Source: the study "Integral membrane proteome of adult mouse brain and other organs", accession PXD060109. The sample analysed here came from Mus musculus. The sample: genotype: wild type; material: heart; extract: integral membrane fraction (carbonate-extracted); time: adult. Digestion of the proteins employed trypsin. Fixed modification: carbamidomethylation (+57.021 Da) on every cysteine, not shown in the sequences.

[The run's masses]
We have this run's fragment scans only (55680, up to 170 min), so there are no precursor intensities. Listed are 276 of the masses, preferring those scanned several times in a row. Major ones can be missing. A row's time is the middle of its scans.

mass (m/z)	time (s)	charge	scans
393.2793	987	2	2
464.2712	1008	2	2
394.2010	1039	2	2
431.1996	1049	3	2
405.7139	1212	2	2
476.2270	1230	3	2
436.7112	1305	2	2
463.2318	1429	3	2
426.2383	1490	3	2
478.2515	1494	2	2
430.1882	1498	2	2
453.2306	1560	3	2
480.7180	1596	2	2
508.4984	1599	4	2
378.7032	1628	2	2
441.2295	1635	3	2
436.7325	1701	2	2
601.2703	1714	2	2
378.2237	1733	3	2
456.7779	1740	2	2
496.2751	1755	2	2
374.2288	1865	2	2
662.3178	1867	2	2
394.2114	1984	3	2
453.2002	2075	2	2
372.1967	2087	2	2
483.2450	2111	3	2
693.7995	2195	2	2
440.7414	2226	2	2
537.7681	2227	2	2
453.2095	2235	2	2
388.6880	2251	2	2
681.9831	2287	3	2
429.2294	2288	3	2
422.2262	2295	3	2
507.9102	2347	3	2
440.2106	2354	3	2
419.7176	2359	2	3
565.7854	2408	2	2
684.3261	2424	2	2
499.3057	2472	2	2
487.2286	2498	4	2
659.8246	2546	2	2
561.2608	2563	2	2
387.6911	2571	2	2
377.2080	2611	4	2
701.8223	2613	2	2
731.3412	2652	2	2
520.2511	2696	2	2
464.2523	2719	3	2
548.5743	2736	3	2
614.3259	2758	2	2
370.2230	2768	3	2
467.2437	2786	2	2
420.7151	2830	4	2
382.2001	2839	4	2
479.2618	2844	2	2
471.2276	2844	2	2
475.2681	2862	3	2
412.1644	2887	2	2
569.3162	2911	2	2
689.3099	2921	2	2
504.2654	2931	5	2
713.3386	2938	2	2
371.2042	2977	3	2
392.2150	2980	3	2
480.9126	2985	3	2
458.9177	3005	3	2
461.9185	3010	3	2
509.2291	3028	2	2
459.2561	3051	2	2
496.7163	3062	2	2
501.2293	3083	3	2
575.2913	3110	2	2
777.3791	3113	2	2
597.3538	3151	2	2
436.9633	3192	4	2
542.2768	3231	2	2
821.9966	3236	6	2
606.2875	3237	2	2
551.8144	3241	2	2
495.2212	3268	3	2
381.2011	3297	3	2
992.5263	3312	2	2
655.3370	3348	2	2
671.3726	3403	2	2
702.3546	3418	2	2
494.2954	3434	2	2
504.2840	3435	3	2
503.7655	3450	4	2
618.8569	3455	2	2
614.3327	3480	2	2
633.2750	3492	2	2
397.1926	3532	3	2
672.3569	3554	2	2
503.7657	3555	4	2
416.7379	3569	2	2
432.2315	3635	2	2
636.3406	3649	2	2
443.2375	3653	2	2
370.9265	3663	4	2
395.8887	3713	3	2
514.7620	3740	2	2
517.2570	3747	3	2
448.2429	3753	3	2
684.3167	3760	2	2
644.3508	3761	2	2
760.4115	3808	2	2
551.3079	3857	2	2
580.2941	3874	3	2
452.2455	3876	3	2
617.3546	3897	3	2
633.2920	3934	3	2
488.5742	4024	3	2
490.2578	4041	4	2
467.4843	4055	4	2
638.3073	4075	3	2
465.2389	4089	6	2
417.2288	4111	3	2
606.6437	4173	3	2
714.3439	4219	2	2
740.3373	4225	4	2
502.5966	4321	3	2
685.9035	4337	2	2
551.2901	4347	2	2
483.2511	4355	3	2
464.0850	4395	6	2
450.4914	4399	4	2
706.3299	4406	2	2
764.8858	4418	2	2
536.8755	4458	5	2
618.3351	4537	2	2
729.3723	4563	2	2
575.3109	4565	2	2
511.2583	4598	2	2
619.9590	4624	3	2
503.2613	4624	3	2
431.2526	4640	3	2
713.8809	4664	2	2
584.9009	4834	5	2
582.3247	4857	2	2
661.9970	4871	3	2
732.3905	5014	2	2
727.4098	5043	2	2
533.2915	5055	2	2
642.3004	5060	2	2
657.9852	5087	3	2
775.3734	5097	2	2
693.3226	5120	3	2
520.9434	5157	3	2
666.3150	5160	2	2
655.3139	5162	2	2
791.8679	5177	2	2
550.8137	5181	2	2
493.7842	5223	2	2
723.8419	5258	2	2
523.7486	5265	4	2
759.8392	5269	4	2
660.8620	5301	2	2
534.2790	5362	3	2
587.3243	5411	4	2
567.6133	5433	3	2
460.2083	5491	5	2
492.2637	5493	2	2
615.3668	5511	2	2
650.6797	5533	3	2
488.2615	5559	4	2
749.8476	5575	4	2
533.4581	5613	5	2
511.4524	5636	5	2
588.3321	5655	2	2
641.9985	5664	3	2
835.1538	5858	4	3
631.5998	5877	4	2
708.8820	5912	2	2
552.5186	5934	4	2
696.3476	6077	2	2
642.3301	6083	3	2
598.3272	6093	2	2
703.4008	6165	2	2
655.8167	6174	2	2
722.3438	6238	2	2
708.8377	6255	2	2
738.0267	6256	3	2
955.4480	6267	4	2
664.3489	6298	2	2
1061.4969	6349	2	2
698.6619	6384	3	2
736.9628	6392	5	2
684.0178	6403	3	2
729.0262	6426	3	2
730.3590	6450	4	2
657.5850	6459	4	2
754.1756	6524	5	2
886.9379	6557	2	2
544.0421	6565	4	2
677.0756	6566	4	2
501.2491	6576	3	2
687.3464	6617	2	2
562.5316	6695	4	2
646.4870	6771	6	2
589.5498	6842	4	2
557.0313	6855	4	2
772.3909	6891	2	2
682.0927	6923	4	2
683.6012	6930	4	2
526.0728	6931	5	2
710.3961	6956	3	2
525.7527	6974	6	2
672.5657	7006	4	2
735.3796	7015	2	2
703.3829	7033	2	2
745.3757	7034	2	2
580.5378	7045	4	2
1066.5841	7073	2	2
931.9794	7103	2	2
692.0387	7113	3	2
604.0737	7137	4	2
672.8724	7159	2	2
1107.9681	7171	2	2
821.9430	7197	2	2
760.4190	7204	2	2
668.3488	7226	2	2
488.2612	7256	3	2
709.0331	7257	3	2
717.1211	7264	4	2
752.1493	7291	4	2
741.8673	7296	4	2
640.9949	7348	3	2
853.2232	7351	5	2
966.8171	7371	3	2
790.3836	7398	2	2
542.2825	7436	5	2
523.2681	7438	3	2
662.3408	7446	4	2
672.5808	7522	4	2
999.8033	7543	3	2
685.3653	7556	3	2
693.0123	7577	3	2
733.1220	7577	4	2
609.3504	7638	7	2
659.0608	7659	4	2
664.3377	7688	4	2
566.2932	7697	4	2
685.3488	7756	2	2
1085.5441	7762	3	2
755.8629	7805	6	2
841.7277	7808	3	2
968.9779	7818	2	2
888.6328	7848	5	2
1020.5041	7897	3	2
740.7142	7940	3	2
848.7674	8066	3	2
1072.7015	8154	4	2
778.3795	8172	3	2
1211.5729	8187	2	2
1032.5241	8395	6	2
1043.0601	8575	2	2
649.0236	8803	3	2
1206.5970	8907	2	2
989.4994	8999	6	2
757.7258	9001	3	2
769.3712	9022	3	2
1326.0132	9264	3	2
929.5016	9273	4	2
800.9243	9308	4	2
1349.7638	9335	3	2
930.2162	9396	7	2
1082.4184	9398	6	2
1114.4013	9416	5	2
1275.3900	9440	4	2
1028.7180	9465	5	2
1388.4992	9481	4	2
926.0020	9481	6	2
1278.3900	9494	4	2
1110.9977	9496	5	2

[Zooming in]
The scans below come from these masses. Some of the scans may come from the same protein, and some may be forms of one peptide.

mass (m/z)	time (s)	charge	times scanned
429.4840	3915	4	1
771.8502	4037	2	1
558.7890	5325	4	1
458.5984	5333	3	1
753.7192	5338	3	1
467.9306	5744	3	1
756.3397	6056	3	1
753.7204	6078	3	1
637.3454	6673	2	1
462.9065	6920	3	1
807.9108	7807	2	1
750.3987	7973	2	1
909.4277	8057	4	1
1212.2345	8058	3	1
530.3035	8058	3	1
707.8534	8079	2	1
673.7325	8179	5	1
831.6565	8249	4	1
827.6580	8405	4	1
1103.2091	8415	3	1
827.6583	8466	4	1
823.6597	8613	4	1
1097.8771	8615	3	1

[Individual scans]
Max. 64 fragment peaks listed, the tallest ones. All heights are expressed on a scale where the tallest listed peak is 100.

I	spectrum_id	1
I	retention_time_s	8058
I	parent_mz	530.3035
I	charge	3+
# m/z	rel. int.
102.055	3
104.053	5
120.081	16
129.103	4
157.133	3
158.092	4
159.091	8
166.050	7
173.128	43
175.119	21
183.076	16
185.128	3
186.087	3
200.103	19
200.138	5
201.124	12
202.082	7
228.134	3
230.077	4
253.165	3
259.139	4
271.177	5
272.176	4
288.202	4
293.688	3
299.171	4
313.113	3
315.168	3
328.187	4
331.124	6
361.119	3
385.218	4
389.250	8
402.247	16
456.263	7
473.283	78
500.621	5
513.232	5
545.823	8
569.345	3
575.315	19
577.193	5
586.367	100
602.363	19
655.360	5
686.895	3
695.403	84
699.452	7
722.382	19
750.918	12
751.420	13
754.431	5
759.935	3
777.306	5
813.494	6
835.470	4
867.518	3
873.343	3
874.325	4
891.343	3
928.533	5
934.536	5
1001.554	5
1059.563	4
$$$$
Assigned peaks:
* 102.055 = imm. E
* 120.081 = imm. F
* 158.092 = y1-NH3
* 159.091 = imm. W
* 175.119 = y1
* 183.076 = b2-NH3
* 200.103 = b2
* 259.139 = y2-NH3
* 328.187 = b5++
* 389.250 = y3
* 545.823 = y9++
* 575.315 = y5
* 602.363 = y10++
* 655.360 = b5
* 686.895 = y11-NH3++
* 695.403 = y11++
* 722.382 = y6
* 750.918 = y12-NH3++
* 751.420 = y12-NH3++ 13C
* 754.431 = b6
* 835.470 = y7
* 867.518 = b7
* 934.536 = y8
Candidates, best first: {"AQWIRVLFGEITR": "almost certain, 99%"}
From: NADH dehydrogenase [ubiquinone] iron-sulfur protein 2, mitochondrial (Ndufs2, Q91WD5)
Looks chimeric with: SLNSEMDNILANLR, 3+, precursor 530.60. Ions: b2 201.124, y2 288.202, b3 315.168, y3 402.247, y4 473.283, y5 586.367, y6 699.452, b7 777.306, y7 813.494, y9 1059.563

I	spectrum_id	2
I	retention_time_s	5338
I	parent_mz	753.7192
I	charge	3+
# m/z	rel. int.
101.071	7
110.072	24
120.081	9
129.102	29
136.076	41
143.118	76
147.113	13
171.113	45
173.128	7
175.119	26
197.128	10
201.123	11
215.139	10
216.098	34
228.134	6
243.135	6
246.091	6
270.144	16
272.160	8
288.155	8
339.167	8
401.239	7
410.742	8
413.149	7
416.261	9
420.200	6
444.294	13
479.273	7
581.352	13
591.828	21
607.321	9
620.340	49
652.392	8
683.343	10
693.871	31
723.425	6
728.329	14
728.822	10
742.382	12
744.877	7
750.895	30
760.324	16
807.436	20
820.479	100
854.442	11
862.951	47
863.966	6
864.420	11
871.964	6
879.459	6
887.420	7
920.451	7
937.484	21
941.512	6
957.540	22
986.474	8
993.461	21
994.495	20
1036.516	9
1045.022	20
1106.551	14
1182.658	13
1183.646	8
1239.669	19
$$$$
Assigned peaks:
* 101.071 = imm. Q
* 110.072 = imm. H
* 120.081 = imm. F
* 143.118 = a2
* 171.113 = b2
* 173.128 = VT-CO internal
* 175.119 = y1
* 201.123 = VT internal
* 215.139 = T[+27.9949]L-CO internal
* 216.098 = TN internal
* 228.134 = LN internal
* 243.135 = T[+27.9949]L internal
* 246.091 = NM internal
* 272.160 = b3
* 410.742 = y8++
* 420.200 = GPQH internal
* 444.294 = y4
* 479.273 = y9++
* 581.352 = y5
* 591.828 = y11++
* 620.340 = y12++
* 652.392 = y6
* 693.871 = y13++
* 723.425 = y7
* 742.382 = y14-NH3++
* 750.895 = y14++
* 807.436 = y15++
* 820.479 = y8
* 862.951 = y16-H2O++
* 871.964 = y16++
* 937.484 = y17++
* 957.540 = y9
* 986.474 = b19++
* 994.495 = y18++
* 1036.516 = y19-NH3++
* 1045.022 = y19++
* 1182.658 = y11
* 1239.669 = y12
Candidates, best first: {"AVTNMT[+27.9949]LNFGPQHPAAHGVLR": "highly likely, 90%"}
From: NADH dehydrogenase [ubiquinone] iron-sulfur protein 2, mitochondrial (Ndufs2, Q91WD5)

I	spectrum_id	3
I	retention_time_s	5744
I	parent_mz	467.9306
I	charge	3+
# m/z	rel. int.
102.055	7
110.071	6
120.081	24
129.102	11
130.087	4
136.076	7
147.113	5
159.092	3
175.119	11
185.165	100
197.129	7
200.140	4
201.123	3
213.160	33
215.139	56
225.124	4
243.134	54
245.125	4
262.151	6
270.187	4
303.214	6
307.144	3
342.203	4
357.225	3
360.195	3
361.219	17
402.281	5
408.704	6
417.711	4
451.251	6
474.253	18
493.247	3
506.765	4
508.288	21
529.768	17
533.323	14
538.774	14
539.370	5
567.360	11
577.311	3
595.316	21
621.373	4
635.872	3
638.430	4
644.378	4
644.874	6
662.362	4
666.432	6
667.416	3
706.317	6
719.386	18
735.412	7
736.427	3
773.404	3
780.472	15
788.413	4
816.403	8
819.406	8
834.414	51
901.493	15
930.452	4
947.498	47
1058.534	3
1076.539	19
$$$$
Assigned peaks:
* 102.055 = imm. E
* 129.102 = y1-H2O
* 130.087 = y1-NH3
* 147.113 = y1
* 185.165 = a2
* 213.160 = b2
* 215.139 = LE-CO internal
* 225.124 = LE-H2O internal
* 243.134 = LE internal
* 303.214 = y2
* 342.203 = VLE internal
* 360.195 = y6++
* 402.281 = y3
* 408.704 = y7-H2O++
* 417.711 = y7++
* 474.253 = y8++
* 529.768 = y9-H2O++
* 533.323 = y4
* 538.774 = y9++
* 595.316 = y10++
* 662.362 = y5
* 719.386 = y6
* 816.403 = y7-H2O
* 834.414 = y7
* 947.498 = y8
* 1058.534 = y9-H2O
* 1076.539 = y9
Candidates, best first: {"LVLELS[+27.9949]GEMVRK": "highly likely, 90%"}
From: NADH dehydrogenase [ubiquinone] iron-sulfur protein 2, mitochondrial (Ndufs2, Q91WD5)

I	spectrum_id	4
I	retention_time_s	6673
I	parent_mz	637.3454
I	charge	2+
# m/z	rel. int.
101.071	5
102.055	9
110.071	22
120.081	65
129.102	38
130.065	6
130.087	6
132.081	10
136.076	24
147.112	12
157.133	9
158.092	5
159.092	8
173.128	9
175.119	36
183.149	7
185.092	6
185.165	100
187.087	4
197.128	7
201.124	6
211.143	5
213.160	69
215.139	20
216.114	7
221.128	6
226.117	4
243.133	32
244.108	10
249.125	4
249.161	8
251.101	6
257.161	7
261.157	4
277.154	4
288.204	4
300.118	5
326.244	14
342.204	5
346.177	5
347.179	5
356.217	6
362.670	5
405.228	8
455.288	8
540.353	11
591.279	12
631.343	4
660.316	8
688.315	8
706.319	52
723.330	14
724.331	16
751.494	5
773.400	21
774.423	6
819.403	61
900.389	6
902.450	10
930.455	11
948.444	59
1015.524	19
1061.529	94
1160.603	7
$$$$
Against scan 3, this peptide measures about 128.09 Da lighter. Shared peaks include that scan's b2. Shifted by that mass: scan 3's y2 to 175.119 (y1 here), y4 to 405.228 (y3 here), y7 to 706.319 (y6 here), y8 to 819.403 (y7 here), y9 to 948.444 (y8 here).
Assigned peaks:
* 102.055 = imm. E
* 158.092 = y1-NH3
* 175.119 = y1
* 185.165 = a2
* 213.160 = b2
* 215.139 = LE-CO internal
* 243.133 = LE internal
* 257.161 = y2-NH3
* 326.244 = b3
* 342.204 = VLE internal
* 356.217 = LEL internal
* 405.228 = y3
* 455.288 = b4
* 688.315 = y6-H2O
* 706.319 = y6
* 819.403 = y7
* 948.444 = y8
* 1061.529 = y9
* 1160.603 = y10
Candidates, best first: {"LVLELS[+27.9949]GEMVR": "highly likely, 85%"}
From: NADH dehydrogenase [ubiquinone] iron-sulfur protein 2, mitochondrial (Ndufs2, Q91WD5)

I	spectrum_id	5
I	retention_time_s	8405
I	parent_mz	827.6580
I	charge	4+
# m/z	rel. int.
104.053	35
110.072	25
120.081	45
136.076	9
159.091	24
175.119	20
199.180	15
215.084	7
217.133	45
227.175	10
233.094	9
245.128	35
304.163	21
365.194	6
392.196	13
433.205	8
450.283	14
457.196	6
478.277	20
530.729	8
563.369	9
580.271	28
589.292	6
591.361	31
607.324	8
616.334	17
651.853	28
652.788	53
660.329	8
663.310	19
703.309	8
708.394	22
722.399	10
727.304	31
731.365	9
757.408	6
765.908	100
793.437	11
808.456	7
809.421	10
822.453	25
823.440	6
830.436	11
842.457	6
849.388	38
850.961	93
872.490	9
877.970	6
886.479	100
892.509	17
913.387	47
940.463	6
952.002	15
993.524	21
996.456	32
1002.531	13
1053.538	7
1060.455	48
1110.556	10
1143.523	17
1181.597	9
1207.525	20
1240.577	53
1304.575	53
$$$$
Assigned peaks:
* 104.053 = imm. M
* 110.072 = imm. H
* 120.081 = imm. F
* 159.091 = imm. W
* 175.119 = y1
* 199.180 = a2
* 215.084 = MT-H2O internal
* 217.133 = PF-CO internal
* 227.175 = b2
* 233.094 = MT internal
* 245.128 = PF internal
* 304.163 = y2
* 365.194 = LNH internal
* 392.196 = PFF internal
* 433.205 = y3
* 450.283 = a4
* 457.196 = y6++
* 478.277 = b4
* 530.729 = y7++
* 563.369 = a5
* 580.271 = y4
* 591.361 = b5
* 607.324 = b11-H2O++
* 616.334 = b11++
* 651.853 = b12++
* 652.788 = y9++
* 663.310 = y5-CH4SO
* 703.309 = y10++
* 708.394 = b13++
* 722.399 = b6
* 727.304 = y5
* 765.908 = b14++
* 793.437 = b7
* 822.453 = b15++
* 842.457 = b16-NH3++
* 849.388 = y6-CH4SO
* 850.961 = b16++
* 877.970 = b17-NH3++
* 886.479 = b17++
* 892.509 = b8
* 913.387 = y6
* 952.002 = b18++
* 993.524 = b19-H2O++
* 996.456 = y7-CH4SO
* 1002.531 = b19++
* 1060.455 = y7
* 1143.523 = y8-CH4SO
* 1207.525 = y8
* 1240.577 = y9-CH4SO
* 1304.575 = y9
Candidates, best first: {"ILNHIMAVTTHALDIGAMTPFFWM[+15.9949]FEER": "almost certain, 99%"}
From: NADH dehydrogenase [ubiquinone] iron-sulfur protein 2, mitochondrial (Ndufs2, Q91WD5)

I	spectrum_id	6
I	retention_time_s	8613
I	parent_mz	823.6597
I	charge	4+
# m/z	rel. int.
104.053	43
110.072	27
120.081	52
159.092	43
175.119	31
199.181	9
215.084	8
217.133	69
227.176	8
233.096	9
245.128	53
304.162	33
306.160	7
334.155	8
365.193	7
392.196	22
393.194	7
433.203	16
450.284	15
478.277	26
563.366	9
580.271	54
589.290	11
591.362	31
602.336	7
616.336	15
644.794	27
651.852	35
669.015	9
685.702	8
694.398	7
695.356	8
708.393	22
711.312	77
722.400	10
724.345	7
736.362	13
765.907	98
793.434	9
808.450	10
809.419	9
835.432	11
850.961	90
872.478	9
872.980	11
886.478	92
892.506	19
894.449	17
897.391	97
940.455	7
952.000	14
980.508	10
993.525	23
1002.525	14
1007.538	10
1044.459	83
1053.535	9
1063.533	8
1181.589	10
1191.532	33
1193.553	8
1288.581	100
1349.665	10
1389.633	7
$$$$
Against scan 5, the neutral mass is about 15.99 Da lighter. Shared peaks include that scan's b16++, b17++, b18++, b19++, y1, y2, y3 and y4. Moved by the same mass: that scan's y5 to 711.312, y6 to 897.391, y7 to 1044.459, y8 to 1191.532, y9 to 1288.581.
Assigned peaks:
* 104.053 = imm. M
* 110.072 = imm. H
* 120.081 = imm. F
* 159.092 = imm. W
* 175.119 = y1
* 199.181 = a2
* 215.084 = MT-H2O internal
* 217.133 = PF-CO internal
* 227.176 = b2
* 233.096 = MT internal
* 245.128 = PF internal
* 304.162 = y2
* 306.160 = FW-CO internal
* 334.155 = FW internal
* 365.193 = LNH internal
* 392.196 = PFF internal
* 433.203 = y3
* 450.284 = a4
* 478.277 = b4
* 563.366 = a5
* 580.271 = y4
* 591.362 = b5
* 616.336 = b11++
* 644.794 = y9++
* 651.852 = b12++
* 708.393 = b13++
* 711.312 = y5
* 722.400 = b6
* 765.907 = b14++
* 793.434 = b7
* 850.961 = b16++
* 886.478 = b17++
* 892.506 = b8
* 897.391 = y6
* 952.000 = b18++
* 993.525 = b19-H2O++
* 1002.525 = b19++
* 1044.459 = y7
* 1191.532 = y8
* 1288.581 = y9
* 1389.633 = y10
Candidates, best first: {"ILNHIMAVTTHALDIGAMTPFFWMFEER": "almost certain, 99%"}
From: NADH dehydrogenase [ubiquinone] iron-sulfur protein 2, mitochondrial (Ndufs2, Q91WD5)
Looks chimeric with: GHMLADVVAIIGTQDIVFGEIDR, 3+, precursor 823.77. Ions: y5 589.290, b7 724.345, y6 736.362, y7 835.432, b9 894.449, b10 1007.538, y12 1349.665

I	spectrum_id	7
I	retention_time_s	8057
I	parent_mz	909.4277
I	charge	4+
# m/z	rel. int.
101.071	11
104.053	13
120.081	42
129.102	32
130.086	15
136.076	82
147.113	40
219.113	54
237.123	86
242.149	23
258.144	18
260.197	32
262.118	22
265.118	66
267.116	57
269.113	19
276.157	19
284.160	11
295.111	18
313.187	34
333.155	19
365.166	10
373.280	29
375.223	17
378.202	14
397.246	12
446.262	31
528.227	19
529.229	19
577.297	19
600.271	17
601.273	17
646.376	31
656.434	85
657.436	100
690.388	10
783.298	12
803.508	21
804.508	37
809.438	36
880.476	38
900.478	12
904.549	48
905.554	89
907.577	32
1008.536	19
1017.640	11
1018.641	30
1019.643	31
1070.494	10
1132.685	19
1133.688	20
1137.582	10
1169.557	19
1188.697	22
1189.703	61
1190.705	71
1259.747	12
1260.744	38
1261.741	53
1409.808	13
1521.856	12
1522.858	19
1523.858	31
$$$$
Assigned peaks:
* 101.071 = imm. Q
* 104.053 = imm. M
* 120.081 = imm. F
* 129.102 = y1-H2O
* 130.086 = y1-NH3
* 136.076 = imm. Y
* 147.113 = y1
* 237.123 = a2
* 258.144 = y2-H2O
* 265.118 = b2
* 276.157 = y2
* 313.187 = LQA internal
* 375.223 = y3
* 378.202 = b3
* 446.262 = y4
* 577.297 = b5
* 646.376 = y6
* 690.388 = b6
* 809.438 = y7
* 880.476 = y8
* 1008.536 = y9
* 1137.582 = y10
Candidates, best first: {"TYLQALPYFDRLDYVSMM[+15.9949]CNEQAYSIAVEK": "about even, 45%", "TYLQALPYFDRLDYVSM[+15.9949]MCNEQAYSIAVEK": "about even, 40%"}
From: NADH dehydrogenase [ubiquinone] iron-sulfur protein 2, mitochondrial (Ndufs2, Q91WD5)
Looks chimeric with: YMGGFAGNITFPSVILK, 2+, precursor 907.98. Ions: y2 260.197, b2 295.111, y3 373.280, y6 656.434, y8 904.549, y9 1017.640, y11 1188.697

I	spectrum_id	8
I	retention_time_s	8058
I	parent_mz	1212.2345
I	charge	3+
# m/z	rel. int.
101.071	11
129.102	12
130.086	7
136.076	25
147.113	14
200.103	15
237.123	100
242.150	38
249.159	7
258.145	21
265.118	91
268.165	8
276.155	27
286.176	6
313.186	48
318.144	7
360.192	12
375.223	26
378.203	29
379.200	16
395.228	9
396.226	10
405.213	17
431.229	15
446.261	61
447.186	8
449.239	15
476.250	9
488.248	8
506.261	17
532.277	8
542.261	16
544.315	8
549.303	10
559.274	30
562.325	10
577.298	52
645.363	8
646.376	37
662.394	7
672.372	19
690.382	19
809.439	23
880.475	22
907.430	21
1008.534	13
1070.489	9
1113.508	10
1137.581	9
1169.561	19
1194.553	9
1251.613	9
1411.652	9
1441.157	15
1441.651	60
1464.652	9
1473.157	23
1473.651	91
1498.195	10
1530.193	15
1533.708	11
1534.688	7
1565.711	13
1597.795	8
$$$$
Assigned peaks:
* 101.071 = imm. Q
* 129.102 = y1-H2O
* 130.086 = y1-NH3
* 136.076 = imm. Y
* 147.113 = y1
* 200.103 = QA internal
* 237.123 = a2
* 242.150 = LQ internal
* 258.145 = y2-H2O
* 265.118 = b2
* 276.155 = y2
* 313.186 = LQA internal
* 360.192 = b3-H2O
* 375.223 = y3
* 378.203 = b3
* 405.213 = YLQ internal
* 446.261 = y4
* 476.250 = YLQA internal
* 488.248 = b4-H2O
* 506.261 = b4
* 549.303 = a5
* 577.298 = b5
* 646.376 = y6
* 672.372 = b6-H2O
* 690.382 = b6
* 809.439 = y7
* 880.475 = y8
* 1008.534 = y9
* 1137.581 = y10
* 1251.613 = y11
* 1411.652 = y12
* 1441.157 = y24-CH4SO++
* 1464.652 = y24-NH3++
* 1473.157 = y24++
Candidates, best first: {"TYLQALPYFDRLDYVSMM[+15.9949]CNEQAYSIAVEK": "about even, 55%", "TYLQALPYFDRLDYVSM[+15.9949]MCNEQAYSIAVEK": "about even, 45%"}
From: NADH dehydrogenase [ubiquinone] iron-sulfur protein 2, mitochondrial (Ndufs2, Q91WD5)

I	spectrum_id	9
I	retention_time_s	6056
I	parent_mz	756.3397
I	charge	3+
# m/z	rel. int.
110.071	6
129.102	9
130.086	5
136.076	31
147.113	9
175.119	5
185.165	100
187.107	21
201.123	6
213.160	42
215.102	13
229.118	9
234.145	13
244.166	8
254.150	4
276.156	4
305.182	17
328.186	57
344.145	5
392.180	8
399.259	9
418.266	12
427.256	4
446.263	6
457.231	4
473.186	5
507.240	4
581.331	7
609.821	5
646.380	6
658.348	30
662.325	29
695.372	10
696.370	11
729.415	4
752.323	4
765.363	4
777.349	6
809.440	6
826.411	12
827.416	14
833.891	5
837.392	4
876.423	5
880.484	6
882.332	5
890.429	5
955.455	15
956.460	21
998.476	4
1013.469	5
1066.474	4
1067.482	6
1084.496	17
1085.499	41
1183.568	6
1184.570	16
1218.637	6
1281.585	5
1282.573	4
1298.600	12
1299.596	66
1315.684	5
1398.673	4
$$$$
Assigned peaks:
* 129.102 = y1-H2O
* 130.086 = y1-NH3
* 136.076 = imm. Y
* 147.113 = y1
* 201.123 = a2
* 229.118 = b2
* 276.156 = y2
* 392.180 = b3
* 446.263 = y4
* 646.380 = y6
* 809.440 = y7
* 880.484 = y8
Candidates, best first: {"LDYVSMM[+15.9949]CNEQAYSIAVEK": "about even, 45%", "LDYVSM[+15.9949]MCNEQAYSIAVEK": "about even, 45%"}
From: NADH dehydrogenase [ubiquinone] iron-sulfur protein 2, mitochondrial (Ndufs2, Q91WD5)
Looks chimeric with: LVDVEEMNYLASK, 2+, precursor 755.88. Ions: b2 213.160, y2 234.145, y3 305.182, b3 328.186, y4 418.266, b4 427.256, y5 581.331, y6 695.372, y7 826.411, y8 955.455, y9 1084.496, y10 1183.568, y11 1298.600

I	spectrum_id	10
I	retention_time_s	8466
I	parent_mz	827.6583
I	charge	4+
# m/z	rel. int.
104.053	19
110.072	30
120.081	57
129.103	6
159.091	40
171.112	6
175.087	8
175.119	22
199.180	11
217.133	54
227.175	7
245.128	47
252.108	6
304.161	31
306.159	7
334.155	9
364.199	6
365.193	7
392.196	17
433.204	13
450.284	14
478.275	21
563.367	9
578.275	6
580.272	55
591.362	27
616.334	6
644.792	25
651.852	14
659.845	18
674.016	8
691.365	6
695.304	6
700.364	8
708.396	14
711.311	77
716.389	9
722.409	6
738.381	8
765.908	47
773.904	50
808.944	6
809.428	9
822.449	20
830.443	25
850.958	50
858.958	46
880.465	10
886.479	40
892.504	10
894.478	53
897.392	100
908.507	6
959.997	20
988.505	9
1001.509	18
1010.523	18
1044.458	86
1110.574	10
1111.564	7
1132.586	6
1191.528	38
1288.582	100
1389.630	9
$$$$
The same precursor as scan 5. A modification may sit on another residue here, which would move the fragments between the two sites. Recurring here: scan 5's b14++, b15++, b16++, b17++, y1, y2, y3 and y4.
Assigned peaks:
* 104.053 = imm. M
* 110.072 = imm. H
* 120.081 = imm. F
* 159.091 = imm. W
* 171.112 = AV internal
* 175.119 = y1
* 199.180 = a2
* 217.133 = PF-CO internal
* 227.175 = b2
* 245.128 = PF internal
* 252.108 = NH internal
* 304.161 = y2
* 306.159 = FW-CO internal
* 334.155 = FW internal
* 365.193 = LNH internal
* 392.196 = PFF internal
* 433.204 = y3
* 450.284 = a4
* 478.275 = b4
* 563.367 = a5
* 578.275 = PFFW internal
* 580.272 = y4
* 591.362 = b5
* 616.334 = b11++
* 644.792 = y9++
* 651.852 = b12++
* 674.016 = b19+++
* 708.396 = b13++
* 711.311 = y5
* 765.908 = b14++
* 822.449 = b15++
* 850.958 = b16++
* 886.479 = b17++
* 892.504 = b8
* 897.392 = y6
* 959.997 = b18++
* 1001.509 = b19-H2O++
* 1010.523 = b19++
* 1044.458 = y7
* 1132.586 = b21++
* 1191.528 = y8
* 1288.582 = y9
* 1389.630 = y10
Candidates, best first: {"ILNHIMAVTTHALDIGAM[+15.9949]TPFFWMFEER": "highly likely, 95%"}
From: NADH dehydrogenase [ubiquinone] iron-sulfur protein 2, mitochondrial (Ndufs2, Q91WD5)

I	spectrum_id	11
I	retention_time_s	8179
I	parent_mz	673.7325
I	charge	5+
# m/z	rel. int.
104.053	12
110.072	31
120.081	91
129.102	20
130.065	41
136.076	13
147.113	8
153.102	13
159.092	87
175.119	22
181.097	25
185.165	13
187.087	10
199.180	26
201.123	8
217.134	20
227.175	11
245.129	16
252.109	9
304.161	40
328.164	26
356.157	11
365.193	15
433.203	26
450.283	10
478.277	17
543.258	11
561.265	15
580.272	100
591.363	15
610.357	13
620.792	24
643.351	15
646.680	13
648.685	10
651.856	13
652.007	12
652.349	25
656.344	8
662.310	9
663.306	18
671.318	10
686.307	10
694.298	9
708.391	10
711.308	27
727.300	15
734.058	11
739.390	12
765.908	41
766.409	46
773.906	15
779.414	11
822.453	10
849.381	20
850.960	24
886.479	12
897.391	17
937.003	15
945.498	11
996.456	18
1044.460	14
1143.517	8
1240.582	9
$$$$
Assigned peaks: no assignments
Candidates, best first: unidentified

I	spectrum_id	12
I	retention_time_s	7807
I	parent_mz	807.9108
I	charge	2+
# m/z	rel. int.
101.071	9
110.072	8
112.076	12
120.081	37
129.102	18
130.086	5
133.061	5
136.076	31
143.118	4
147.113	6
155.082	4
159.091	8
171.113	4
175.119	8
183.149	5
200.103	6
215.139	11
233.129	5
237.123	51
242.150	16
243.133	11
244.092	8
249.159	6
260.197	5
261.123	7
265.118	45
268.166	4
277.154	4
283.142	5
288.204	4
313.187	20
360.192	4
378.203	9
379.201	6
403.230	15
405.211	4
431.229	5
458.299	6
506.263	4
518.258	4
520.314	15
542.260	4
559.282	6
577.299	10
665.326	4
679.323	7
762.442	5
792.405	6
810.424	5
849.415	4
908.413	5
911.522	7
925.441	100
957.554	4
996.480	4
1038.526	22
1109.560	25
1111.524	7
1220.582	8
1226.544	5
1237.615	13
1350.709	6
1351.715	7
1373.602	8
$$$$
Assigned peaks:
* 101.071 = imm. Q
* 120.081 = imm. F
* 136.076 = imm. Y
* 200.103 = QA internal
* 233.129 = PY-CO internal
* 237.123 = a2
* 242.150 = LQ internal
* 249.159 = YL-CO internal
* 261.123 = PY internal
* 265.118 = b2
* 277.154 = YL internal
* 313.187 = LQA internal
* 360.192 = b3-H2O
* 378.203 = b3
* 403.230 = y3
* 405.211 = YLQ internal
* 506.263 = b4
* 518.258 = y4
* 559.282 = b5-H2O
* 577.299 = b5
* 665.326 = y5
* 679.323 = PYFDR internal
* 792.405 = PYFDRL internal
* 908.413 = y7-NH3
* 925.441 = y7
* 1038.526 = y8
* 1109.560 = y9
* 1237.615 = y10
* 1350.709 = y11
* 1351.715 = y11 13C
Candidates, best first: {"TYLQALPYFDRLD": "almost certain, 99%"}
From: NADH dehydrogenase [ubiquinone] iron-sulfur protein 2, mitochondrial (Ndufs2, Q91WD5)

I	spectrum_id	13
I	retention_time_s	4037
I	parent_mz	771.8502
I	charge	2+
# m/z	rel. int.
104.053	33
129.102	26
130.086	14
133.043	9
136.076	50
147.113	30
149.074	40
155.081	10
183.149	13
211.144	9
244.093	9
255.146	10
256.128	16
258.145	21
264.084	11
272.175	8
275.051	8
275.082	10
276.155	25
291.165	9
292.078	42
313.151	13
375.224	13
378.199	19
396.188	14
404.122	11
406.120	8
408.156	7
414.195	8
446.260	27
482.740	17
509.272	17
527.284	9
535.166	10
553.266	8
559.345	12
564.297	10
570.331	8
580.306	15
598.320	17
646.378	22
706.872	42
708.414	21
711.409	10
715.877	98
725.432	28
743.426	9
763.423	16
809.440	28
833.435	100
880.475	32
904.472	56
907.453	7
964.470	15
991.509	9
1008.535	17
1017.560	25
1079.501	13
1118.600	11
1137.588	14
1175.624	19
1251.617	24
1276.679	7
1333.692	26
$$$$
Assigned peaks:
* 104.053 = imm. M
* 129.102 = y1-H2O
* 130.086 = y1-NH3
* 133.043 = imm. C(cam)
* 136.076 = imm. Y
* 147.113 = y1
* 258.145 = y2-H2O
* 264.084 = a2
* 276.155 = y2
* 292.078 = b2
* 375.224 = y3
* 404.122 = CNE internal
* 406.120 = b3
* 446.260 = y4
* 535.166 = b4
* 559.345 = y5
* 646.378 = y6
* 809.440 = y7
* 880.475 = y8
* 991.509 = y9-NH3
* 1008.535 = y9
* 1137.588 = y10
* 1251.617 = y11
Candidates, best first: {"MCNEQAYSIAVEK": "almost certain, 99%"}
From: NADH dehydrogenase [ubiquinone] iron-sulfur protein 2, mitochondrial (Ndufs2, Q91WD5)

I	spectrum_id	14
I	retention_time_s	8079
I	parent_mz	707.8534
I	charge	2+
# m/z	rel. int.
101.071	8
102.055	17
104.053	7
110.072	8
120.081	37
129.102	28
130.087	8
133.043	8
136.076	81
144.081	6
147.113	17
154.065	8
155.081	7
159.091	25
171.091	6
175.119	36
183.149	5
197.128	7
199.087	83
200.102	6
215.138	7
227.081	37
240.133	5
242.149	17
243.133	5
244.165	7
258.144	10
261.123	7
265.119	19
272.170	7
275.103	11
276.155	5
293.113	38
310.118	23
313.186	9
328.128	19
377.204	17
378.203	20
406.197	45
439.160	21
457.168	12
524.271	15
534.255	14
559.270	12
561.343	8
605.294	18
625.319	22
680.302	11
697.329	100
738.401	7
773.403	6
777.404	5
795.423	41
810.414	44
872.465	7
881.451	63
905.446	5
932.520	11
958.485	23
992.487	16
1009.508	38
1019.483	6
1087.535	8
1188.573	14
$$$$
Assigned peaks:
* 101.071 = imm. Q
* 102.055 = a1
* 120.081 = imm. F
* 136.076 = imm. Y
* 175.119 = y1
* 200.102 = QA internal
* 242.149 = LQ internal
* 261.123 = PY internal
* 265.119 = a2
* 275.103 = b2-H2O
* 293.113 = b2
* 313.186 = LQA internal
* 378.203 = a3
* 406.197 = b3
* 534.255 = b4
* 605.294 = b5
* 680.302 = y5-NH3
* 697.329 = y5
* 810.414 = y6
* 881.451 = y7
* 992.487 = y8-NH3
* 1009.508 = y8
Candidates, best first: {"[+27.9949]-TYLQALPYFDR": "more likely than not, 80%", "T[+27.9949]YLQALPYFDR": "less likely, 5%"}
From: NADH dehydrogenase [ubiquinone] iron-sulfur protein 2, mitochondrial (Ndufs2, Q91WD5)

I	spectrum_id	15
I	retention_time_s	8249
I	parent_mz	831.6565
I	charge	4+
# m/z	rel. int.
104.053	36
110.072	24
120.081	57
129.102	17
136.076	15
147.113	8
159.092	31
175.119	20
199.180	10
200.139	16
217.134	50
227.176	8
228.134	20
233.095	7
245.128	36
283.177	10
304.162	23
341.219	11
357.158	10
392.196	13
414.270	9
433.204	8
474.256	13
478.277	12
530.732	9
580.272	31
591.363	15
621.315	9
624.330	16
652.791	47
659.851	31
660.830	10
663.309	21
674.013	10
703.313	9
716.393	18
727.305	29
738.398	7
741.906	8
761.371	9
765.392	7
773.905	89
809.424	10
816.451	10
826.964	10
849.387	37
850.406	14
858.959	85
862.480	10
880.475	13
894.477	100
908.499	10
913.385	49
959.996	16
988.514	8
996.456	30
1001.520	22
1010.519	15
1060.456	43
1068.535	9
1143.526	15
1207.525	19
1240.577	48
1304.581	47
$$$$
Relative to scan 10, this peptide measures about 15.99 Da heavier. Shared peaks include that scan's b5, b18++, b19++, b19+++, y1, y2, y3 and y4. Moved by the same mass, divided by the ion's charge: scan 10's b8 to 908.499, b11++ to 624.330, b12++ to 659.851, b13++ to 716.393, b14++ to 773.905.
Assigned peaks:
* 104.053 = imm. M
* 110.072 = imm. H
* 120.081 = imm. F
* 159.092 = imm. W
* 175.119 = y1
* 199.180 = a2
* 200.139 = LN-CO internal
* 217.134 = PF-CO internal
* 227.176 = b2
* 228.134 = LN internal
* 233.095 = MT internal
* 245.128 = PF internal
* 304.162 = y2
* 341.219 = b3
* 392.196 = PFF internal
* 433.204 = y3
* 478.277 = b4
* 530.732 = y7++
* 580.272 = y4
* 591.363 = b5
* 624.330 = b11++
* 652.791 = y9++
* 659.851 = b12++
* 663.309 = y5-CH4SO
* 674.013 = b19+++
* 703.313 = y10++
* 716.393 = b13++
* 727.305 = y5
* 738.398 = b6
* 765.392 = b14-NH3++
* 773.905 = b14++
* 809.424 = b7
* 849.387 = y6-CH4SO
* 858.959 = b16++
* 894.477 = b17++
* 908.499 = b8
* 913.385 = y6
* 959.996 = b18++
* 996.456 = y7-CH4SO
* 1001.520 = b19-H2O++
* 1010.519 = b19++
* 1060.456 = y7
* 1143.526 = y8-CH4SO
* 1207.525 = y8
* 1240.577 = y9-CH4SO
* 1304.581 = y9
Candidates, best first: {"ILNHIM[+15.9949]AVTTHALDIGAMTPFFWM[+15.9949]FEER": "almost certain, 99%"}
From: NADH dehydrogenase [ubiquinone] iron-sulfur protein 2, mitochondrial (Ndufs2, Q91WD5)

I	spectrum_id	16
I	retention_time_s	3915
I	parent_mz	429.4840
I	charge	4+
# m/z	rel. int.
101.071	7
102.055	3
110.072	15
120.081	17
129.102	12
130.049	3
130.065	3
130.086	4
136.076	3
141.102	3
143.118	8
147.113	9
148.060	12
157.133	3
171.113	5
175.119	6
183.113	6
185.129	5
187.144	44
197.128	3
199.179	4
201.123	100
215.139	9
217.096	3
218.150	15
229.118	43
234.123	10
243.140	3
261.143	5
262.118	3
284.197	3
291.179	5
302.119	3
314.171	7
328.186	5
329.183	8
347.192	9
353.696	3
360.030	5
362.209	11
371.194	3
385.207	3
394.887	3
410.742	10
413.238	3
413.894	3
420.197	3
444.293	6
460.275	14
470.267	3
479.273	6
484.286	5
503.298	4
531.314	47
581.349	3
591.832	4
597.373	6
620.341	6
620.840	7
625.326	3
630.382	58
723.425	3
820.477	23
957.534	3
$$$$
Compared with scan 2, the neutral mass is about 544.23 Da lighter. Shared peaks include that scan's y5, y7, y8, y8++, y9, y9++, y11++ and y12++.
Assigned peaks:
* 101.071 = imm. Q
* 110.072 = imm. H
* 120.081 = imm. F
* 175.119 = y1
* 187.144 = a2
* 197.128 = b2-H2O
* 215.139 = b2
* 291.179 = y5++
* 329.183 = b3
* 394.887 = y11+++
* 410.742 = y8++
* 413.894 = y12+++
* 420.197 = GPQH internal
* 444.293 = y4
* 479.273 = y9++
* 581.349 = y5
* 591.832 = y11++
* 620.341 = y12++
* 620.840 = y12++ 13C
* 723.425 = y7
* 820.477 = y8
* 957.534 = y9
Candidates, best first: {"TLNFGPQHPAAHGVLR": "almost certain, 99%"}
From: NADH dehydrogenase [ubiquinone] iron-sulfur protein 2, mitochondrial (Ndufs2, Q91WD5)

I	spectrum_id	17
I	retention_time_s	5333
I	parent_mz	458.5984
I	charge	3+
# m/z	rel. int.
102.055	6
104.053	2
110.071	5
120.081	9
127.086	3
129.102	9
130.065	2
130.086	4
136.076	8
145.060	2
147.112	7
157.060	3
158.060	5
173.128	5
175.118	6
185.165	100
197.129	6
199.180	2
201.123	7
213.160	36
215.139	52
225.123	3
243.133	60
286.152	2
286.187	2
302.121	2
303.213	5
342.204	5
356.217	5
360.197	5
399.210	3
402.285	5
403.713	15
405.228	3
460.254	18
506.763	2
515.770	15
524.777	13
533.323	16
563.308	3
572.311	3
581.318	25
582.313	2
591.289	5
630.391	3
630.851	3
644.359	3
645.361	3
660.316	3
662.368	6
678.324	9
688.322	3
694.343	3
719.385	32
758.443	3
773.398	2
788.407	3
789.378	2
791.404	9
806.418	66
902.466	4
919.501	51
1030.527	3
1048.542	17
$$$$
Compared with scan 3, the neutral mass is about 28.00 Da lighter. The peaks in common include that scan's b2, y1, y2, y3, y4, y5, y6 and y6++. Shifted by that mass, divided by the ion's charge: that scan's y7 to 806.418, y7++ to 403.713, y8 to 919.501, y8++ to 460.254, y9 to 1048.542.
Assigned peaks:
* 102.055 = imm. E
* 104.053 = imm. M
* 129.102 = y1-H2O
* 130.086 = y1-NH3
* 145.060 = SG internal
* 147.112 = y1
* 173.128 = LS-CO internal
* 185.165 = a2
* 201.123 = LS internal
* 213.160 = b2
* 215.139 = LE-CO internal
* 225.123 = LE-H2O internal
* 243.133 = LE internal
* 286.187 = y2-NH3
* 303.213 = y2
* 342.204 = VLE internal
* 356.217 = LEL internal
* 360.197 = y6++
* 402.285 = y3
* 403.713 = y7++
* 460.254 = y8++
* 515.770 = y9-H2O++
* 524.777 = y9++
* 533.323 = y4
* 572.311 = y10-H2O++
* 581.318 = y10++
* 630.851 = y11++
* 644.359 = y5-H2O
* 662.368 = y5
* 719.385 = y6
* 788.407 = y7-H2O
* 806.418 = y7
* 902.466 = y8-NH3
* 919.501 = y8
* 1030.527 = y9-H2O
* 1048.542 = y9
Candidates, best first: {"LVLELSGEMVRK": "almost certain, 99%"}
From: NADH dehydrogenase [ubiquinone] iron-sulfur protein 2, mitochondrial (Ndufs2, Q91WD5)

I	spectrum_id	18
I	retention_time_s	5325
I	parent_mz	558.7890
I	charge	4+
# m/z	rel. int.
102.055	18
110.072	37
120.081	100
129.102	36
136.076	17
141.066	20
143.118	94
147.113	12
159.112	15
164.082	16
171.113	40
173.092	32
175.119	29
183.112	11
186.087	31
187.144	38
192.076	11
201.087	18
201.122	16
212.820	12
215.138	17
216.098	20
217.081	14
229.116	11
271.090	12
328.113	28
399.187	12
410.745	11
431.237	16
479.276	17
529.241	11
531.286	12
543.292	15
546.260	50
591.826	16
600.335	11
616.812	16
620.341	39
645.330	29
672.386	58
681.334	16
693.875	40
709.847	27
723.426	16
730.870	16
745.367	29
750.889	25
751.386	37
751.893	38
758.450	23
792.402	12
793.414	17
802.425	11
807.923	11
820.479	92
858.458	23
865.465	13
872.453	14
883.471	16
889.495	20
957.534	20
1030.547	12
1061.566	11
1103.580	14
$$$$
Compared with scan 2, the neutral mass is about 27.01 Da lighter. Recurring here: scan 2's y7, y8, y8++, y9, y9++, y11++, y12++ and y13++. Shifted by that mass, divided by the ion's charge: scan 2's y16++ to 858.458.
Assigned peaks:
* 110.072 = imm. H
* 120.081 = imm. F
* 143.118 = a2
* 171.113 = b2
* 175.119 = y1
* 183.112 = VT-H2O internal
* 187.144 = TL-CO internal
* 201.122 = VT internal
* 215.138 = TL internal
* 216.098 = TN internal
* 229.116 = LN[+0.9840] internal
* 410.745 = y8++
* 479.276 = y9++
* 543.292 = y10++
* 591.826 = y11++
* 620.341 = y12++
* 693.875 = y13++
* 723.426 = y7
* 751.386 = y14++
* 751.893 = y14++ 13C
* 807.923 = y15++
* 820.479 = y8
* 858.458 = y16++
* 957.534 = y9
Candidates, best first: {"AVTNMTLN[+0.9840]FGPQHPAAHGVLR": "highly likely, 95%"}
From: NADH dehydrogenase [ubiquinone] iron-sulfur protein 2, mitochondrial (Ndufs2, Q91WD5)

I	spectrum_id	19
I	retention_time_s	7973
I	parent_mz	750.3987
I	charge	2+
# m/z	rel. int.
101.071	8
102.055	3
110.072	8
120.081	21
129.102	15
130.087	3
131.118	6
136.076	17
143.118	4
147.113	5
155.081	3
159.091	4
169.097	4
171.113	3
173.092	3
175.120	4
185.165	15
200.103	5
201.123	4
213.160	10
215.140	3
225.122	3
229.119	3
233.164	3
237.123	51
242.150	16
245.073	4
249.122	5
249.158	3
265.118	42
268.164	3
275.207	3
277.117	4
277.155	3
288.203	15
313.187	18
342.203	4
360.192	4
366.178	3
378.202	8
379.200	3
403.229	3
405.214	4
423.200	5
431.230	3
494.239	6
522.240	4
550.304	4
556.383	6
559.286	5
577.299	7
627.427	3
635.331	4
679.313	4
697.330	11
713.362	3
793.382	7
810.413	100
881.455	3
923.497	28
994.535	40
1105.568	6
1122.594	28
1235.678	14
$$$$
Against scan 12, this peptide measures about 115.02 Da lighter. Shared peaks include that scan's b2, b3 and b5. Shifted by that mass: that scan's y3 to 288.203 (y2 here), y4 to 403.229 (y3 here), y5 to 550.304 (y4 here), y7 to 810.413 (y6 here), y8 to 923.497 (y7 here).
Assigned peaks:
* 101.071 = imm. Q
* 120.081 = imm. F
* 136.076 = imm. Y
* 200.103 = QA internal
* 237.123 = a2
* 242.150 = LQ internal
* 249.158 = YL-CO internal
* 265.118 = b2
* 277.155 = YL internal
* 288.203 = y2
* 313.187 = LQA internal
* 360.192 = b3-H2O
* 378.202 = b3
* 403.229 = y3
* 405.214 = YLQ internal
* 550.304 = y4
* 559.286 = b5-H2O
* 577.299 = b5
* 713.362 = y5
* 793.382 = y6-NH3
* 810.413 = y6
* 923.497 = y7
* 994.535 = y8
* 1105.568 = y9-NH3
* 1122.594 = y9
* 1235.678 = y10
Candidates, best first: {"TYLQALPYFDRL": "almost certain, 99%"}
From: NADH dehydrogenase [ubiquinone] iron-sulfur protein 2, mitochondrial (Ndufs2, Q91WD5)

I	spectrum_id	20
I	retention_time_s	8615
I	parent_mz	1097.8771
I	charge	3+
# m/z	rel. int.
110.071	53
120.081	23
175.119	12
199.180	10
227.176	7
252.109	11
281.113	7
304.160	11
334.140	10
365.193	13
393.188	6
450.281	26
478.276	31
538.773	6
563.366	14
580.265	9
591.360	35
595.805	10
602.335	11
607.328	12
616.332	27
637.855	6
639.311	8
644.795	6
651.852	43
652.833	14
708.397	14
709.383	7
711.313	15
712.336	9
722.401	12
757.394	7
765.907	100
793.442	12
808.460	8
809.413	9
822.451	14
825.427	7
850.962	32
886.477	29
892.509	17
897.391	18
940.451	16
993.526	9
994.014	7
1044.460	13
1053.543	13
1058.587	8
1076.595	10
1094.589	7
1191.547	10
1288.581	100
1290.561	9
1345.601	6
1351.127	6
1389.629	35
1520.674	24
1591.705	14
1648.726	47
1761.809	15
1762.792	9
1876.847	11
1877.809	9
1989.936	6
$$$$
The same neutral mass as scan 6, in a different charge state and at about the same time. Shared peaks include that scan's y2, y4, y5, y6, y7, y9, y9++ and y10.
Assigned peaks:
* 110.071 = imm. H
* 120.081 = imm. F
* 175.119 = y1
* 199.180 = a2
* 227.176 = b2
* 252.109 = NH internal
* 304.160 = y2
* 365.193 = LNH internal
* 450.281 = a4
* 478.276 = b4
* 563.366 = a5
* 580.265 = y4
* 591.360 = b5
* 607.328 = b11-H2O++
* 616.332 = b11++
* 644.795 = y9++
* 651.852 = b12++
* 708.397 = b13++
* 711.313 = y5
* 722.401 = b6
* 757.394 = b14-NH3++
* 765.907 = b14++
* 793.442 = b7
* 822.451 = b15++
* 850.962 = b16++
* 886.477 = b17++
* 892.509 = b8
* 897.391 = y6
* 993.526 = b19-H2O++
* 994.014 = b19-NH3++
* 1044.460 = y7
* 1076.595 = b10-H2O
* 1094.589 = b10
* 1288.581 = y9
* 1351.127 = y23++
* 1389.629 = y10
* 1520.674 = y11
* 1591.705 = y12
* 1648.726 = y13
* 1761.809 = y14
* 1876.847 = y15
* 1989.936 = y16
Candidates, best first: {"ILNHIMAVTTHALDIGAMTPFFWMFEER": "almost certain, 99%"}
From: NADH dehydrogenase [ubiquinone] iron-sulfur protein 2, mitochondrial (Ndufs2, Q91WD5)

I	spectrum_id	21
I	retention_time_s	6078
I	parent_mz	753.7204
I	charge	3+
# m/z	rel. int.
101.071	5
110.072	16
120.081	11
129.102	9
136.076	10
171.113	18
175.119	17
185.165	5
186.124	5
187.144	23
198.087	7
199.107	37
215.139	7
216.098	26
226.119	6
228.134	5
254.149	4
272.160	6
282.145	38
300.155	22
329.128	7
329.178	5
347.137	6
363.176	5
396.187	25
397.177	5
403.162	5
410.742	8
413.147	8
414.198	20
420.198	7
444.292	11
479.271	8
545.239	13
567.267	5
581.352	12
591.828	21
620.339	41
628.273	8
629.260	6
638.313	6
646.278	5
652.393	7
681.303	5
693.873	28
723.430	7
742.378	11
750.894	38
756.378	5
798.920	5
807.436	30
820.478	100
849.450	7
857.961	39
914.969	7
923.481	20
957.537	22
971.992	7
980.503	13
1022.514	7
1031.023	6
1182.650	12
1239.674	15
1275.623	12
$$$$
The same precursor as scan 2, but 12 min later. A modification may sit on another residue here, which would move the fragments between the two sites. Shared peaks include that scan's y9++, y11, y11++, y12, y12++, y13++, y14++ and y15++.
Assigned peaks:
* 101.071 = imm. Q
* 110.072 = imm. H
* 120.081 = imm. F
* 171.113 = a2
* 175.119 = y1
* 187.144 = TL-CO internal
* 198.087 = TN-H2O internal
* 199.107 = b2
* 215.139 = TL internal
* 216.098 = TN internal
* 226.119 = PQ internal
* 228.134 = LN internal
* 272.160 = a3
* 282.145 = b3-H2O
* 300.155 = b3
* 329.128 = TNM-H2O internal
* 347.137 = TNM internal
* 363.176 = PQH internal
* 396.187 = b4-H2O
* 410.742 = y8++
* 414.198 = b4
* 420.198 = GPQH internal
* 444.292 = y4
* 479.271 = y9++
* 545.239 = b5
* 581.352 = y5
* 591.828 = y11++
* 620.339 = y12++
* 628.273 = b6-H2O
* 629.260 = b6-NH3
* 652.393 = y6
* 693.873 = y13++
* 723.430 = y7
* 742.378 = y14-NH3++
* 750.894 = y14++
* 798.920 = y15-NH3++
* 807.436 = y15++
* 820.478 = y8
* 849.450 = y16-NH3++
* 857.961 = y16++
* 914.969 = y17-NH3++
* 923.481 = y17++
* 957.537 = y9
* 971.992 = y18-NH3++
* 980.503 = y18++
* 1022.514 = y19-NH3++
* 1031.023 = y19++
* 1182.650 = y11
* 1239.674 = y12
Candidates, best first: {"[+27.9949]-AVTNMTLNFGPQHPAAHGVLR": "highly likely, 85%"}
From: NADH dehydrogenase [ubiquinone] iron-sulfur protein 2, mitochondrial (Ndufs2, Q91WD5)

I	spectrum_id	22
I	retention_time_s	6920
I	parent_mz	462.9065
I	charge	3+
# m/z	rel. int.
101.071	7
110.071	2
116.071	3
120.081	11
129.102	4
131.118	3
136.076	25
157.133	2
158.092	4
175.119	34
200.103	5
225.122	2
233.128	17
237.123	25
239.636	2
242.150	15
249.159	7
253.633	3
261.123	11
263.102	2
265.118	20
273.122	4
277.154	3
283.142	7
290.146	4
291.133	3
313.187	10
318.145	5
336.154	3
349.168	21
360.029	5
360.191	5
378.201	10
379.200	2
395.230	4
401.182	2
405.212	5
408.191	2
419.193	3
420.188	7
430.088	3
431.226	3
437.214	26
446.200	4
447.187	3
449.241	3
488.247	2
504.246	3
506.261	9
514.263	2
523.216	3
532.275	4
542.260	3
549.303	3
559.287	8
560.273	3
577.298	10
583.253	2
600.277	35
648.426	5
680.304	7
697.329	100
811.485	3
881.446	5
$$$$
Against scan 19, the neutral mass is about 113.09 Da lighter. Recurring here: scan 19's b2, b3 and b5. Shifted by that mass: scan 19's y2 to 175.119 (y1 here), y3 to 290.146 (y2 here), y4 to 437.214 (y3 here), y5 to 600.277 (y4 here), y6 to 697.329 (y5 here).
Assigned peaks:
* 101.071 = imm. Q
* 120.081 = imm. F
* 136.076 = imm. Y
* 158.092 = y1-NH3
* 175.119 = y1
* 200.103 = QA internal
* 233.128 = PY-CO internal
* 237.123 = a2
* 242.150 = LQ internal
* 249.159 = YL-CO internal
* 261.123 = PY internal
* 263.102 = FD internal
* 265.118 = b2
* 273.122 = y2-NH3
* 277.154 = YL internal
* 290.146 = y2
* 313.187 = LQA internal
* 349.168 = y5++
* 360.191 = b3-H2O
* 378.201 = b3
* 405.212 = YLQ internal
* 408.191 = PYF internal
* 420.188 = y3-NH3
* 437.214 = y3
* 488.247 = b4-H2O
* 506.261 = b4
* 523.216 = PYFD internal
* 549.303 = a5
* 559.287 = b5-H2O
* 560.273 = b5-NH3
* 577.298 = b5
* 583.253 = y4-NH3
* 600.277 = y4
* 680.304 = y5-NH3
* 697.329 = y5
* 881.446 = y7
Candidates, best first: {"TYLQALPYFDR": "almost certain, 99%"}
From: NADH dehydrogenase [ubiquinone] iron-sulfur protein 2, mitochondrial (Ndufs2, Q91WD5)

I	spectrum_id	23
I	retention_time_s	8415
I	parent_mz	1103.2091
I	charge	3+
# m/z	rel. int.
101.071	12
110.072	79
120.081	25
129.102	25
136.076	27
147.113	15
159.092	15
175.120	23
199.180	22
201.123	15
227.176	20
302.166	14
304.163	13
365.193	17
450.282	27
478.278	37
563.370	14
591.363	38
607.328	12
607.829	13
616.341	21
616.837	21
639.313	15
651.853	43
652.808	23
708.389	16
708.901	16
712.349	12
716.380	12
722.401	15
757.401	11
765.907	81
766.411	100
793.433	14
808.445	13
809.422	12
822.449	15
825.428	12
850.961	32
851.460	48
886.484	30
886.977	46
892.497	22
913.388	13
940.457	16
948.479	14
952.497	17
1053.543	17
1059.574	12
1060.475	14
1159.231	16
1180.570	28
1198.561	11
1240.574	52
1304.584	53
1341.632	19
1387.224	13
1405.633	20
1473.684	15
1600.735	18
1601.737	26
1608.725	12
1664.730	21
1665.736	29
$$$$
Same neutral mass as scan 10, in a different charge state. A modification may sit on another residue here, which would move the fragments between the two sites. Recurring here: scan 10's b12++, b13++, b14++, b15++, b16++, b17++, y1 and y2.
Assigned peaks:
* 110.072 = imm. H
* 120.081 = imm. F
* 159.092 = imm. W
* 175.120 = y1
* 199.180 = a2
* 201.123 = VT internal
* 227.176 = b2
* 304.163 = y2
* 365.193 = LNH internal
* 450.282 = a4
* 478.278 = b4
* 563.370 = a5
* 591.363 = b5
* 607.328 = b11-H2O++
* 607.829 = b11-NH3++
* 616.341 = b11++
* 616.837 = b11++ 13C
* 651.853 = b12++
* 708.389 = b13++
* 722.401 = b6
* 757.401 = b14-NH3++
* 765.907 = b14++
* 766.411 = b14++ 13C
* 793.433 = b7
* 822.449 = b15++
* 850.961 = b16++
* 851.460 = b16++ 13C
* 886.484 = b17++
* 892.497 = b8
* 913.388 = y6
* 1060.475 = y7
* 1240.574 = y9-CH4SO
* 1304.584 = y9
* 1341.632 = y10-CH4SO
* 1405.633 = y10
* 1600.735 = y13-CH4SO
* 1601.737 = y13-CH4SO 13C
* 1664.730 = y13
* 1665.736 = y13 13C
Candidates, best first: {"ILNHIMAVTTHALDIGAMTPFFWM[+15.9949]FEER": "almost certain, 99%"}
From: NADH dehydrogenase [ubiquinone] iron-sulfur protein 2, mitochondrial (Ndufs2, Q91WD5)

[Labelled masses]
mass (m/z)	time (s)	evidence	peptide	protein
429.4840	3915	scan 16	TLNFGPQHPAAHGVLR	Ndufs2
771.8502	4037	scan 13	MCNEQAYSIAVEK	Ndufs2
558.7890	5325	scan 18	AVTNMTLN[+0.9840]FGPQHPAAHGVLR	Ndufs2
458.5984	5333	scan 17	LVLELSGEMVRK	Ndufs2
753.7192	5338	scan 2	AVTNMT[+27.9949]LNFGPQHPAAHGVLR	Ndufs2
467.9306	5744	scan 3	LVLELS[+27.9949]GEMVRK	Ndufs2
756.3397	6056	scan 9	LDYVSMM[+15.9949]CNEQAYSIAVEK (site uncertain)	Ndufs2
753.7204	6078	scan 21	[+27.9949]-AVTNMTLNFGPQHPAAHGVLR	Ndufs2
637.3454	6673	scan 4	LVLELS[+27.9949]GEMVR	Ndufs2
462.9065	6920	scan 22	TYLQALPYFDR	Ndufs2
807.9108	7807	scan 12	TYLQALPYFDRLD	Ndufs2
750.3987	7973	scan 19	TYLQALPYFDRL	Ndufs2
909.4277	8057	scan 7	TYLQALPYFDRLDYVSMM[+15.9949]CNEQAYSIAVEK (site uncertain)	Ndufs2
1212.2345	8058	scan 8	TYLQALPYFDRLDYVSMM[+15.9949]CNEQAYSIAVEK (site uncertain)	Ndufs2
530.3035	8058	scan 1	AQWIRVLFGEITR	Ndufs2
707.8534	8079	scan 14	[+27.9949]-TYLQALPYFDR (site uncertain)	Ndufs2
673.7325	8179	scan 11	unknown	-
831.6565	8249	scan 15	ILNHIM[+15.9949]AVTTHALDIGAMTPFFWM[+15.9949]FEER	Ndufs2
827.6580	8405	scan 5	ILNHIMAVTTHALDIGAMTPFFWM[+15.9949]FEER	Ndufs2
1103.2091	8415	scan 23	ILNHIMAVTTHALDIGAMTPFFWM[+15.9949]FEER	Ndufs2
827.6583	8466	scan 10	ILNHIMAVTTHALDIGAM[+15.9949]TPFFWMFEER	Ndufs2
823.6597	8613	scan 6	ILNHIMAVTTHALDIGAMTPFFWMFEER	Ndufs2
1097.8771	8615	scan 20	ILNHIMAVTTHALDIGAMTPFFWMFEER	Ndufs2

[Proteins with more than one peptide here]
- Scans 1, 2, 3, 4, 5, 6, 7, 8, 9, 10, 12, 13, 14, 15, 16, 17, 18, 19, 20, 21, 22 and 23: 12 peptides of NADH dehydrogenase [ubiquinone] iron-sulfur protein 2, mitochondrial (Ndufs2, Q91WD5). These scans cover residues 76-108, 128-157 and 167-207 of its 463 residues.